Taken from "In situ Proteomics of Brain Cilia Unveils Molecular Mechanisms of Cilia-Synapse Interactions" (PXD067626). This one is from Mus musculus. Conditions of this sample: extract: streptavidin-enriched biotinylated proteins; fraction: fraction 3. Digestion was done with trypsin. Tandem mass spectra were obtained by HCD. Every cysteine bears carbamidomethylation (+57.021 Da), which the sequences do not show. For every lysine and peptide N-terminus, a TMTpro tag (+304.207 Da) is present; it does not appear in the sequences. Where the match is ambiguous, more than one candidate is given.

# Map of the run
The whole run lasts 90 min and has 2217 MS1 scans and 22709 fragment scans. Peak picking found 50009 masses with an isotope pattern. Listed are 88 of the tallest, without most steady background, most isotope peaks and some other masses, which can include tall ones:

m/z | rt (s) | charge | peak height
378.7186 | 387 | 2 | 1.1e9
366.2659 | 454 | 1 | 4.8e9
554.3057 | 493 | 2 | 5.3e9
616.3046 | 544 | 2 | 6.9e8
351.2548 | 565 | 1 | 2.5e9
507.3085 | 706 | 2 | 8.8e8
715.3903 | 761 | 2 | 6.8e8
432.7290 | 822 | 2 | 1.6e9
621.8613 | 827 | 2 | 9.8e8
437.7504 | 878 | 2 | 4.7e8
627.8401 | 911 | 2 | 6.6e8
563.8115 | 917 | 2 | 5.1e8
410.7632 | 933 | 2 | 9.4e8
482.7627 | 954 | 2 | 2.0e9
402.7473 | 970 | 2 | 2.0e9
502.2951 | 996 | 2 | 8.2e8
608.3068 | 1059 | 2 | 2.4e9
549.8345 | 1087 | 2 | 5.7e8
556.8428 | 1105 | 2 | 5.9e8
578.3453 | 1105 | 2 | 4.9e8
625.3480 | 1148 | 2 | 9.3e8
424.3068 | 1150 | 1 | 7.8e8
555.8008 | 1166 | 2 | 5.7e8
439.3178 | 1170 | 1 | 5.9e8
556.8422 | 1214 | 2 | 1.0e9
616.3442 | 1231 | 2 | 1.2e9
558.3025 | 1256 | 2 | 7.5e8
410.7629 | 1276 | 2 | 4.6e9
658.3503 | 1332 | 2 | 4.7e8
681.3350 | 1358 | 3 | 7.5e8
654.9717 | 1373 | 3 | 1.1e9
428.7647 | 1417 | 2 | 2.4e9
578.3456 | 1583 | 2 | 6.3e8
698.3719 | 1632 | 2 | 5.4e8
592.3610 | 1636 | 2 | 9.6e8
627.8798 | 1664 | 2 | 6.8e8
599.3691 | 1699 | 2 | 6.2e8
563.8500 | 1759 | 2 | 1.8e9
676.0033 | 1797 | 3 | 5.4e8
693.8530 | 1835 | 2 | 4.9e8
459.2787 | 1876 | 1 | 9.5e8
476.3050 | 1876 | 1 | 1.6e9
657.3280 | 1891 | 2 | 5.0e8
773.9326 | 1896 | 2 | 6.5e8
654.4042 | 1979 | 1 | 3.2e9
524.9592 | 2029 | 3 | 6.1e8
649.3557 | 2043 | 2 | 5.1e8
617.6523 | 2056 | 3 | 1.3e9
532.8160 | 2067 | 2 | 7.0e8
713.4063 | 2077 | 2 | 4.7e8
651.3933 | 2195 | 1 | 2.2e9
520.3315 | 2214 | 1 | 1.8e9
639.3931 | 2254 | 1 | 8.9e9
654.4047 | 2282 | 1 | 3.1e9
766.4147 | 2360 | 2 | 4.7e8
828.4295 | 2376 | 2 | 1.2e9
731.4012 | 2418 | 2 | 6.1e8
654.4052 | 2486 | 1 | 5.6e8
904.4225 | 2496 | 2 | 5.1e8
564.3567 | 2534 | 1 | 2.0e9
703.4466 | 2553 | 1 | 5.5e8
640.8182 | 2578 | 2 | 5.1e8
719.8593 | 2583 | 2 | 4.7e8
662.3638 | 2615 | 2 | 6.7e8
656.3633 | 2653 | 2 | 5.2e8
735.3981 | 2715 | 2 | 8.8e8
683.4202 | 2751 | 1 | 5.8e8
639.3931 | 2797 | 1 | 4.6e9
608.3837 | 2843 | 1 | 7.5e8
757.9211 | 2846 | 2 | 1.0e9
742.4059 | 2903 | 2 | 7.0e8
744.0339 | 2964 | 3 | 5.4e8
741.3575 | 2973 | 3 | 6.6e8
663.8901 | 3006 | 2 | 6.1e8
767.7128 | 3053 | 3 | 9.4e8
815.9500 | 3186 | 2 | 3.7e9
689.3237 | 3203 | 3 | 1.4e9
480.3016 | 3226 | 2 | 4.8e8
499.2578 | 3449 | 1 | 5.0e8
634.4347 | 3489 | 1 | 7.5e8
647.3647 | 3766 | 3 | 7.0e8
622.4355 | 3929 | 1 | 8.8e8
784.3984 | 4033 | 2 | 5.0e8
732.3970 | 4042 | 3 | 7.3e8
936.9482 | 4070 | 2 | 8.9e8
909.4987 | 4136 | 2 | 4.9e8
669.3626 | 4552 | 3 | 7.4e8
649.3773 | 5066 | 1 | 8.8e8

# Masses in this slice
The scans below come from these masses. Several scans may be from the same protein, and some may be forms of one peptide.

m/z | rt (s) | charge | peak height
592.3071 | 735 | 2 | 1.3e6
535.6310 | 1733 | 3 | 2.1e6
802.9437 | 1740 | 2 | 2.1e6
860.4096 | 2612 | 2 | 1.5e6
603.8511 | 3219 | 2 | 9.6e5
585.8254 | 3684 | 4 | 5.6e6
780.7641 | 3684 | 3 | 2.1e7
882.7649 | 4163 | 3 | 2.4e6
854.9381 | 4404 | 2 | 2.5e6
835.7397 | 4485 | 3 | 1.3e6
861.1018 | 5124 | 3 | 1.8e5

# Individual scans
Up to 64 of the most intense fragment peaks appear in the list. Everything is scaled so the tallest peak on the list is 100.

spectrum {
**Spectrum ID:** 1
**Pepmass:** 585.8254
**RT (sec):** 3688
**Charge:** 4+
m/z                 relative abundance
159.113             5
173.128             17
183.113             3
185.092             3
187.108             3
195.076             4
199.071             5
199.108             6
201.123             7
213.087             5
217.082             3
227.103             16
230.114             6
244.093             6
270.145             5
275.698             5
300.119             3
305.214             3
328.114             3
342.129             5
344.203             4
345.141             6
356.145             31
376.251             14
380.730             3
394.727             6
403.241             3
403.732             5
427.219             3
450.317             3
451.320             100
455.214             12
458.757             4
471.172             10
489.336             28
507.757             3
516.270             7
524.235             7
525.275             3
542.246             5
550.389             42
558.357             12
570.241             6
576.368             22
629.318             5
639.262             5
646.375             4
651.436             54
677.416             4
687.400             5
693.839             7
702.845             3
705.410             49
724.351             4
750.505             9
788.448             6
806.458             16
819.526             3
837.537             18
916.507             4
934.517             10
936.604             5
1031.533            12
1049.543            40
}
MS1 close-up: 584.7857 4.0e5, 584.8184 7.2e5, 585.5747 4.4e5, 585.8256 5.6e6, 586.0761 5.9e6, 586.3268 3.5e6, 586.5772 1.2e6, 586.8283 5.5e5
Leading candidate: ALSETQDPEEVSVTVK
Estimated confidence: confident
From: Clathrin heavy chain 1 (Cltc, Q68FD5)
Interpreted peaks: y1 (451.320) | y2 (550.389) | y2(2+) (275.698) | y3 (651.436) | y4 (750.505) | y5 (837.537) | y6 (936.604) | y9(2+) (646.375) | b1 (376.251) | b2 (489.336) | b3 (576.368) | b4 (705.410) | b5 (806.458) | b6 (934.517) | b7 (1049.543) | y5-18 (819.526) | b3-18 (558.357) | b4-18 (687.400) | b5-18 (788.448) | b6-18 (916.507) | b7-18 (1031.533) | a4 (677.416) | int VS-28 (159.113) | int LS-28 (173.128) | int LS-18 (183.113) | int DP-28 (185.092) | int VS (187.108) | int SE-18 (199.071) | int PE-28 (199.108) | int LS (201.123) | int DP (213.087) | int SE (217.082) | int PE (227.103) | int TQ (230.114) | int QD (244.093) | int DPE (342.129) | int TQD (345.141) | int PEE (356.145) | int PEEV (455.214) | int DPEE (471.172) | int PEEVS (542.246) | tag ion (305.214)

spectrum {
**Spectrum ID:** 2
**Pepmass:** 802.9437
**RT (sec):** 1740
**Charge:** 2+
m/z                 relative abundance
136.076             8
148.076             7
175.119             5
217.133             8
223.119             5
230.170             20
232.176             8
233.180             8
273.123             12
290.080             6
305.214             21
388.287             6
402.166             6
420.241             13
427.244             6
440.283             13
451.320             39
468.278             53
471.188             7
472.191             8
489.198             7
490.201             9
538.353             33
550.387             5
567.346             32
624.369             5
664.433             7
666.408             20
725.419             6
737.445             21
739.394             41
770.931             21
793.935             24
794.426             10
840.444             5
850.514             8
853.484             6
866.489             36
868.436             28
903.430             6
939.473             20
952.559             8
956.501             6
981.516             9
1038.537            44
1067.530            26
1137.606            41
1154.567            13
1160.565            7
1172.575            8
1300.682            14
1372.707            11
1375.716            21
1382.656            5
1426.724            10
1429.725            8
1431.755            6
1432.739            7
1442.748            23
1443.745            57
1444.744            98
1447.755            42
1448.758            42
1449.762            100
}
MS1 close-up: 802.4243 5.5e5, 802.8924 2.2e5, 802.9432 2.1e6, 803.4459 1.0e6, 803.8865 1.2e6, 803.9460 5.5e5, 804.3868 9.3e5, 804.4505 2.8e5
Leading candidate: YVGDEAQSK
Estimated confidence: confident
From: Actin, cytoplasmic 2 (Actg1, P63260) (or a close relative)
Interpreted peaks: y1 (451.320) | y2 (538.353) | y3 (666.408) | y4 (737.445) | y5 (866.489) | y6 (981.516) | y7 (1038.537) | y8 (1137.606) | b1 (468.278) | b2 (567.346) | b3 (624.369) | b4 (739.394) | b5 (868.436) | b6 (939.473) | b7 (1067.530) | b8 (1154.567) | a1 (440.283) | a5 (840.444) | precursor-18(2+) (793.935) | precursor-17(2+) (794.426) | Y immonium (136.076) | tag ion (305.214)

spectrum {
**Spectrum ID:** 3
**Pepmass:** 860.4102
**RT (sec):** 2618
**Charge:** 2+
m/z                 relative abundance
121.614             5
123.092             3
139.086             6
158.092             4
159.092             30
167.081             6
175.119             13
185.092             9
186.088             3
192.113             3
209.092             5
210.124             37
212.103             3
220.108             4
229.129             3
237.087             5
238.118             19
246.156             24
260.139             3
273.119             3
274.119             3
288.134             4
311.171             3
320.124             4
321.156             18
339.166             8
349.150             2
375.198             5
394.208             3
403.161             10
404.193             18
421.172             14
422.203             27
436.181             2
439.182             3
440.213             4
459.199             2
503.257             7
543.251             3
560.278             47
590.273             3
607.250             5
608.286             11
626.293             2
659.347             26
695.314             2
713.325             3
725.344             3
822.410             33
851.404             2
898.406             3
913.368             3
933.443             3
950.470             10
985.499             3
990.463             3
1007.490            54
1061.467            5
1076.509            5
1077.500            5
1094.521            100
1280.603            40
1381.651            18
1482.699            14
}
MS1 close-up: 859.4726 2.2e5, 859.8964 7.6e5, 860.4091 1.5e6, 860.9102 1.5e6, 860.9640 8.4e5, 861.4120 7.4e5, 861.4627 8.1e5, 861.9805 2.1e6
Leading candidate: unidentified

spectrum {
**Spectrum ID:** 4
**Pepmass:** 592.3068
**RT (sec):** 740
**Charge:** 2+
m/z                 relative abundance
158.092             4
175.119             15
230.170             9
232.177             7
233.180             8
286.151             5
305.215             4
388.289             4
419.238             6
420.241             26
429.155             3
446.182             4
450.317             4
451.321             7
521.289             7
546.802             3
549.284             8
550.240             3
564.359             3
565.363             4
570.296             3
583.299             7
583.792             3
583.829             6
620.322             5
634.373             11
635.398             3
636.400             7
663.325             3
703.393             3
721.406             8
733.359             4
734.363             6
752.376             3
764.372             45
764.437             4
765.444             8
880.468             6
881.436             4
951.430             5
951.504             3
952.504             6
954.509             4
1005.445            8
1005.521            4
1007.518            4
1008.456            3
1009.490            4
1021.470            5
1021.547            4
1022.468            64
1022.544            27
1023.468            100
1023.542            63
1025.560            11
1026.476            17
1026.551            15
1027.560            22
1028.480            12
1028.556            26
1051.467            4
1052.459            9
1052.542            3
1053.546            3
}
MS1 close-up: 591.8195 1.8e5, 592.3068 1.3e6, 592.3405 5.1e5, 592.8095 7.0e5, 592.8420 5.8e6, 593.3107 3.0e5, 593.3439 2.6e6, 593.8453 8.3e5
Leading candidate: DTLSCQR
Estimated confidence: confident
From: Exportin-5 (Xpo5, Q924C1)
Interpreted peaks: y1 (175.119) | y4 (550.240) | y5 (663.325) | y6 (764.372) | b1 (420.241) | b2 (521.289) | b3 (634.373) | b4 (721.406) | b5 (881.436) | b6 (1009.490) | y1-17 (158.092) | y2-17 (286.151) | y3-17 (446.182) | b4-18 (703.393) | precursor-18(2+) (583.299) | precursor-17(2+) (583.792) | tag ion (305.215)

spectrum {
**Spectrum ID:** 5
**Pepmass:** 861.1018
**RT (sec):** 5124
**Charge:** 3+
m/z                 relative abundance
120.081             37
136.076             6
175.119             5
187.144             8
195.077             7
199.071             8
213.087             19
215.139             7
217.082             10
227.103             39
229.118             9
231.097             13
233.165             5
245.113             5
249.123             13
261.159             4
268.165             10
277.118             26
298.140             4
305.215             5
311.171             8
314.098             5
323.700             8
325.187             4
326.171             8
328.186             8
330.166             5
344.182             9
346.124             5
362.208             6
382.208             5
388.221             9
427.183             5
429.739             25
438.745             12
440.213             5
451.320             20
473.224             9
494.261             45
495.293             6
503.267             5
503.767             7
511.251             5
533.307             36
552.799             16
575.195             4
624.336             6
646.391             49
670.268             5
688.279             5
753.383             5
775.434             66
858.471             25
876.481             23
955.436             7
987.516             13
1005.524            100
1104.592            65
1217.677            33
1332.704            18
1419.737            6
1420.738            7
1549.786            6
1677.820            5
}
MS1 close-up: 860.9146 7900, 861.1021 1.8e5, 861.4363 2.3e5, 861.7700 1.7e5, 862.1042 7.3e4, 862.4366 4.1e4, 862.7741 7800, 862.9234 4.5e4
Leading candidate: PMLETEVLDSEEGGLATIFEP
Estimated confidence: confident
From: Exportin-5 (Xpo5, Q924C1)
Interpreted peaks: y2 (245.113) | b2 (533.307) | b3 (646.391) | b4 (775.434) | b5 (876.481) | b6 (1005.524) | b7 (1104.592) | b8 (1217.677) | b9 (1332.704) | b10 (1419.737) | b12 (1677.820) | y2-18 (227.103) | b5-18 (858.471) | b6-18 (987.516) | int TI-28 (187.144) | int SE-18 (199.071) | int ET-18 (213.087) | int TI (215.139) | int SE (217.082) | int EV (229.118) | int ET (231.097) | int IF-28 (233.165) | int FE-28 (249.123) | int IF (261.159) | int FE (277.118) | int LET-18 (326.171) | int VLD (328.186) | int TEV (330.166) | int LET (344.182) | int SEE (346.124) | int TIF (362.208) | int LETE (473.224) | F immonium (120.081) | tag ion (305.215) | b10+i (1420.738)

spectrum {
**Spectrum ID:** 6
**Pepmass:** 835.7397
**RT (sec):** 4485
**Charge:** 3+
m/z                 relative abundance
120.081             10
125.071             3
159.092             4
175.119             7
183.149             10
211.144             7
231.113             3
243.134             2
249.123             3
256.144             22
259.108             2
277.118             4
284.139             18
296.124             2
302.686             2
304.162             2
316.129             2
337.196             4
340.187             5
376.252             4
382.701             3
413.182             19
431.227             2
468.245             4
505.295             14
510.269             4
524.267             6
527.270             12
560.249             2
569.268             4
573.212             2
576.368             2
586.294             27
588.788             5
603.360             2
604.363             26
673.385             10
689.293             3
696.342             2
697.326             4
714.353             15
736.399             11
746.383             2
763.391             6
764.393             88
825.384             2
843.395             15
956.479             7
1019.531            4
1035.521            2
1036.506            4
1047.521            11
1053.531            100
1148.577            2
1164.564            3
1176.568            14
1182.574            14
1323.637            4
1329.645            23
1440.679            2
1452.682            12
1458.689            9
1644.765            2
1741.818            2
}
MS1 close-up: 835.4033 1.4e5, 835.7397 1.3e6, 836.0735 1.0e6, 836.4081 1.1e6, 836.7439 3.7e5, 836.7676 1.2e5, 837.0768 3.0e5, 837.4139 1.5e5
Leading candidate: AEVCPWEFEPLEQPNAER
Estimated confidence: confident
From: Metabotropic glycine receptor (Gpr158, Q8C419)
Interpreted peaks: y1 (175.119) | y2 (304.162) | y5 (586.294) | y6 (714.353) | y7 (843.395) | y8 (956.479) | y9 (1053.531) | y9(2+) (527.270) | y10 (1182.574) | y11 (1329.645) | y12 (1458.689) | y13 (1644.765) | y14 (1741.818) | b1 (376.252) | b2 (505.295) | b3 (604.363) | b4 (764.393) | b6 (1047.521) | b7 (1176.568) | b8 (1323.637) | b9 (1452.682) | y5-17 (569.268) | y6-18 (696.342) | y6-17 (697.326) | y7-18 (825.384) | y9-18 (1035.521) | y9-17 (1036.506) | y10-18 (1164.564) | y12-18 (1440.679) | b4-18 (746.383) | a3 (576.368) | a4 (736.399) | a6 (1019.531) | a7 (1148.577) | int PL-28 (183.149) | int PL (211.144) | int LE (243.134) | int EF-28 (249.123) | int PW-28 (256.144) | int EF-18 (259.108) | int EF (277.118) | int PW (284.139) | int WE (316.129) | int EPL (340.187) | int PWE (413.182) | int PLEQ (468.245) | int PWEF (560.249) | int CPWE (573.212) | int PWEFE (689.293) | F immonium (120.081) | W immonium (159.092)

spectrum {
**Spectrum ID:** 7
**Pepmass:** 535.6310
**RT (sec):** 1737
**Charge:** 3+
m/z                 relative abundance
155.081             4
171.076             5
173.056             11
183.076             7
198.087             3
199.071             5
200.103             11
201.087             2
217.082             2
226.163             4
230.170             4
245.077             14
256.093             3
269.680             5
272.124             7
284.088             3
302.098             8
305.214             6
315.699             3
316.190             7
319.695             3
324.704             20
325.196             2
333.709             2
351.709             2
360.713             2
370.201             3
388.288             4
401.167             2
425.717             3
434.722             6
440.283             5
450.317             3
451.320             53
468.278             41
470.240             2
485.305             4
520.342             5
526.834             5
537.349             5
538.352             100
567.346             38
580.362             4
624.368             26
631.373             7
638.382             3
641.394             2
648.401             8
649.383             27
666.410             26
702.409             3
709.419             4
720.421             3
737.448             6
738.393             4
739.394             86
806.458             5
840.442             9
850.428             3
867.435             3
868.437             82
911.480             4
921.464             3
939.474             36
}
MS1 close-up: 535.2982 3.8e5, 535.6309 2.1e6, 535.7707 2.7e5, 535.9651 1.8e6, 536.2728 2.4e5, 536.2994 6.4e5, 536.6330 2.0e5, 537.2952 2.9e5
The same neutral mass as scan 2, at another charge and at about the same time. Shared peaks include that scan's b3, b4, b5, b6, y1, y2, y3 and y4.
Leading candidate: YVGDEAQSK
Estimated confidence: confident
From: Actin, cytoplasmic 2 (Actg1, P63260) (or a close relative)
Interpreted peaks: y1 (451.320) | y1(2+) (226.163) | y2 (538.352) | y2(2+) (269.680) | y3 (666.410) | y3(2+) (333.709) | y4 (737.448) | b1 (468.278) | b2 (567.346) | b3 (624.368) | b4 (739.394) | b5 (868.437) | b6 (939.474) | y2-18 (520.342) | y3-18 (648.401) | y3-17 (649.383) | y3-18(2+) (324.704) | y3-17(2+) (325.196) | y4-17 (720.421) | y4-17(2+) (360.713) | b5-18 (850.428) | b6-18 (921.464) | a1 (440.283) | a5 (840.442) | a6 (911.480) | int GD (173.056) | int EA-18 (183.076) | int AQ (200.103) | int EA (201.087) | int DE-28 (217.082) | int DE (245.077) | int VGD (272.124) | int GDE-18 (284.088) | int GDE (302.098) | int VGDE (401.167) | tag ion (305.214)

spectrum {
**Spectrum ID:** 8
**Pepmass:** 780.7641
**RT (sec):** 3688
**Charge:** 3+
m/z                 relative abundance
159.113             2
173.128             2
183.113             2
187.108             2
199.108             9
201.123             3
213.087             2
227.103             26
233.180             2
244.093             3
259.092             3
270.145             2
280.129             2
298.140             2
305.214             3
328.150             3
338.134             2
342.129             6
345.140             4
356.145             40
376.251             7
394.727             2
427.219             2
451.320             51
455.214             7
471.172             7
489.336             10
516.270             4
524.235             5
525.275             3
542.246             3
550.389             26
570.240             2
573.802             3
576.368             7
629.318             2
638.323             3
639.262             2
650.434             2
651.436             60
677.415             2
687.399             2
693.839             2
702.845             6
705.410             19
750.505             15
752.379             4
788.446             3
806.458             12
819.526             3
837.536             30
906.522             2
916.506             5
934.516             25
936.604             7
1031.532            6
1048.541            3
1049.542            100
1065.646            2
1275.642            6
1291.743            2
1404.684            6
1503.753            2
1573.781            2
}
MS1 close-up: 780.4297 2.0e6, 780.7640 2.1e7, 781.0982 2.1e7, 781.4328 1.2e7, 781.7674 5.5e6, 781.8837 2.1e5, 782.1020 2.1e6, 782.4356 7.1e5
The same neutral mass as scan 1, in a different charge state and at about the same time. Recurring here: that scan's b6, b7, y1, y2, y3, y4, y5 and y6.
Leading candidate: ALSETQDPEEVSVTVK
Estimated confidence: confident
From: Clathrin heavy chain 1 (Cltc, Q68FD5)
Interpreted peaks: y1 (451.320) | y2 (550.389) | y3 (651.436) | y4 (750.505) | y5 (837.536) | y6 (936.604) | y7 (1065.646) | y9 (1291.743) | b1 (376.251) | b2 (489.336) | b3 (576.368) | b4 (705.410) | b5 (806.458) | b6 (934.516) | b7 (1049.542) | b9 (1275.642) | b10 (1404.684) | b11 (1503.753) | y5-18 (819.526) | b4-18 (687.399) | b5-18 (788.446) | b6-18 (916.506) | b7-18 (1031.532) | a4 (677.415) | a6 (906.522) | int VS-28 (159.113) | int LS-28 (173.128) | int LS-18 (183.113) | int VS (187.108) | int PE-28 (199.108) | int LS (201.123) | int DP (213.087) | int PE (227.103) | int QD (244.093) | int EE (259.092) | int PEE-18 (338.134) | int DPE (342.129) | int TQD (345.140) | int PEE (356.145) | int PEEV (455.214) | int DPEE (471.172) | int PEEVS (542.246) | tag ion (305.214)

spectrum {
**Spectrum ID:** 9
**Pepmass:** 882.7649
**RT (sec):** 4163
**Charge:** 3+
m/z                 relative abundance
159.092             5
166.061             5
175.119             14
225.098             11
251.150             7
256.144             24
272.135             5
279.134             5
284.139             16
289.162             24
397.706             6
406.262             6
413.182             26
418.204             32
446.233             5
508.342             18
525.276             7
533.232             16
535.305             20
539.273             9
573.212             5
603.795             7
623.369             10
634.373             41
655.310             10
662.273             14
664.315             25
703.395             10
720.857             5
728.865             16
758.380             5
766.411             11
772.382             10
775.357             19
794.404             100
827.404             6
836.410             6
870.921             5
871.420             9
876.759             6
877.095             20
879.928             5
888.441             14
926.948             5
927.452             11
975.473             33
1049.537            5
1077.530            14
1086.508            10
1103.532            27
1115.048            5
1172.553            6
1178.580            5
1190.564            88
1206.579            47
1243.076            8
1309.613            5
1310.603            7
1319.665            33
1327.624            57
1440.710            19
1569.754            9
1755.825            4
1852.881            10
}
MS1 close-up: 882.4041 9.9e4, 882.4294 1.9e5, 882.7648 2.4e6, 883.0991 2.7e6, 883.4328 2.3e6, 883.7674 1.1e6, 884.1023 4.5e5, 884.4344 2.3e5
Leading candidate: TEVCPWEIHSQSLLEDENR
Estimated confidence: confident
From: Metabotropic glycine receptor (Gpr158, Q8C419)
Interpreted peaks: y1 (175.119) | y2 (289.162) | y3 (418.204) | y4 (533.232) | y5 (662.273) | y6 (775.357) | y7 (888.441) | y8 (975.473) | y9 (1103.532) | y10 (1190.564) | y11 (1327.624) | y11(2+) (664.315) | y12 (1440.710) | y12(2+) (720.857) | y13 (1569.754) | y14 (1755.825) | y15 (1852.881) | y15(2+) (926.948) | b1 (406.262) | b2 (535.305) | b3 (634.373) | b4 (794.404) | b6 (1077.530) | b7 (1206.579) | b8 (1319.665) | b9(2+) (728.865) | b10(2+) (772.382) | b11(2+) (836.410) | b12(2+) (879.928) | b16(2+) (1115.048) | y2-17 (272.135) | y7-17 (871.420) | y9-17 (1086.508) | y10-18 (1172.553) | y11-18 (1309.613) | y11-17 (1310.603) | y11-18(2+) (655.310) | b11-18(2+) (827.404) | b12-18(2+) (870.921) | a4 (766.411) | a6 (1049.537) | a7 (1178.580) | precursor-18(3+) (876.759) | precursor-17(3+) (877.095) | int HS (225.098) | int IH (251.150) | int PW-28 (256.144) | int PW (284.139) | int PWE (413.182) | int CPWE (573.212) | W immonium (159.092)

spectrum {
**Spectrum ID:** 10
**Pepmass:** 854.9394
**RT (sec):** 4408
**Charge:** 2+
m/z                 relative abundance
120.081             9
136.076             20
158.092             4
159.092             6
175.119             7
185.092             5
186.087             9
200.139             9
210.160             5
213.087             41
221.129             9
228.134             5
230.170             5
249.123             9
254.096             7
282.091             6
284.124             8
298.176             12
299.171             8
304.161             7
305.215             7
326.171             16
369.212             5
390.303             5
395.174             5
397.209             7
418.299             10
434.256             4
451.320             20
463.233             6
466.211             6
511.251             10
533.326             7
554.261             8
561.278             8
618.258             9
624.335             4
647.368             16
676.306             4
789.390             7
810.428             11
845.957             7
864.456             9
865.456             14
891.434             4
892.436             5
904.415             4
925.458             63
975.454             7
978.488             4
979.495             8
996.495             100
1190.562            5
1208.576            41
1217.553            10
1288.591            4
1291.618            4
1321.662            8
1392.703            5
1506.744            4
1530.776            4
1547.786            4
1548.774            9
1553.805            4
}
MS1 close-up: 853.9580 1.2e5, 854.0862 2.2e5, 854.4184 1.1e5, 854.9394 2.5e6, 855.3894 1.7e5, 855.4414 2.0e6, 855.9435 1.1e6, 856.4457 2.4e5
Leading candidate: LDNYDAPDIANIA
Estimated confidence: confident
From: Clathrin heavy chain 1 (Cltc, Q68FD5)
Interpreted peaks: b1 (418.299) | b2 (533.326) | b3 (647.368) | b4 (810.428) | b5 (925.458) | b6 (996.495) | b8 (1208.576) | b9 (1321.662) | b10 (1392.703) | b11 (1506.744) | y3-18 (299.171) | b6-18 (978.488) | b8-18 (1190.562) | a1 (390.303) | int AN-28 (158.092) | int PD-28 (185.092) | int AN (186.087) | int NI-28 (200.139) | int PD (213.087) | int NI (228.134) | int DAP (284.124) | int PDI (326.171) | int APDI (397.209) | int PDIAN (511.251) | int PDIANI (624.335) | Y immonium (136.076) | tag ion (305.215)

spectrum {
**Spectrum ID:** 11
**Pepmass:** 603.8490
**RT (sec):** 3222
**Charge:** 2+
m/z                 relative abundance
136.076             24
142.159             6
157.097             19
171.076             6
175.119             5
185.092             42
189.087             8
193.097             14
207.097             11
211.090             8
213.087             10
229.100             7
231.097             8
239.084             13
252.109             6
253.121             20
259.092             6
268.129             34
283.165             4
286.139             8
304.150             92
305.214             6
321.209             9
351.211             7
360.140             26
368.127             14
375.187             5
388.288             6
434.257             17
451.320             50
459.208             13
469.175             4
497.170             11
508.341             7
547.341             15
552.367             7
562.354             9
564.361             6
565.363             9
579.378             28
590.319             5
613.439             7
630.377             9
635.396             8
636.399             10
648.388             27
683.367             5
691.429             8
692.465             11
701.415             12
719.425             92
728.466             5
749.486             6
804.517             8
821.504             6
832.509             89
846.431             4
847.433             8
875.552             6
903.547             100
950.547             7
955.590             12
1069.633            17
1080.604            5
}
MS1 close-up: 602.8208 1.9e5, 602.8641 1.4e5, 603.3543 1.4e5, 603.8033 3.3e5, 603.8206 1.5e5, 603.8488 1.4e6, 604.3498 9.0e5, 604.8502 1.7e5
Leading candidate: EITALAPST
Estimated confidence: confident
From: Actin, cytoplasmic 2 (Actg1, P63260) (or a close relative)
Interpreted peaks: y2 (207.097) | y3 (304.150) | y4 (375.187) | b1 (434.257) | b2 (547.341) | b3 (648.388) | b4 (719.425) | b5 (832.509) | b6 (903.547) | y2-18 (189.087) | y3-18 (286.139) | b3-18 (630.377) | b4-18 (701.415) | a4 (691.429) | a5 (804.517) | a6 (875.552) | int PS-28 (157.097) | int PS (185.092) | tag ion (305.214)

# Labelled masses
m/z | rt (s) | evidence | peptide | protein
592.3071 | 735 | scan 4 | DTLSCQR | Xpo5
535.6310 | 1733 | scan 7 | YVGDEAQSK | Actg1 (or a close relative)
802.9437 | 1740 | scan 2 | YVGDEAQSK | Actg1 (or a close relative)
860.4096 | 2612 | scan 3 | not assigned | -
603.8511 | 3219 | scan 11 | EITALAPST | Actg1 (or a close relative)
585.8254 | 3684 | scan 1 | ALSETQDPEEVSVTVK | Cltc
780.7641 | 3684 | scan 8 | ALSETQDPEEVSVTVK | Cltc
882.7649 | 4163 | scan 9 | TEVCPWEIHSQSLLEDENR | Gpr158
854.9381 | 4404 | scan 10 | LDNYDAPDIANIA | Cltc
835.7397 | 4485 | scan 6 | AEVCPWEFEPLEQPNAER | Gpr158
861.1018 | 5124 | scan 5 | PMLETEVLDSEEGGLATIFEP | Xpo5

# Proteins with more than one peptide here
- Scans 1, 8 and 10: 2 peptides of Clathrin heavy chain 1 (Cltc, Q68FD5). These scans cover residues 978-993 and 1047-1059 of its 1675 residues.
- Scans 2, 7 and 11: 2 peptides of Actin, cytoplasmic 2 (Actg1, P63260). These scans cover residues 53-61 and 316-324 of its 375 residues. Each could also come from a close relative.
- Scans 4 and 5: 2 peptides of Exportin-5 (Xpo5, Q924C1). These scans cover residues 1040-1046 and 1184-1204 of its 1204 residues.
- Scans 6 and 9: 2 peptides of Metabotropic glycine receptor (Gpr158, Q8C419). These scans cover residues 1063-1081 and 1163-1180 of its 1200 residues.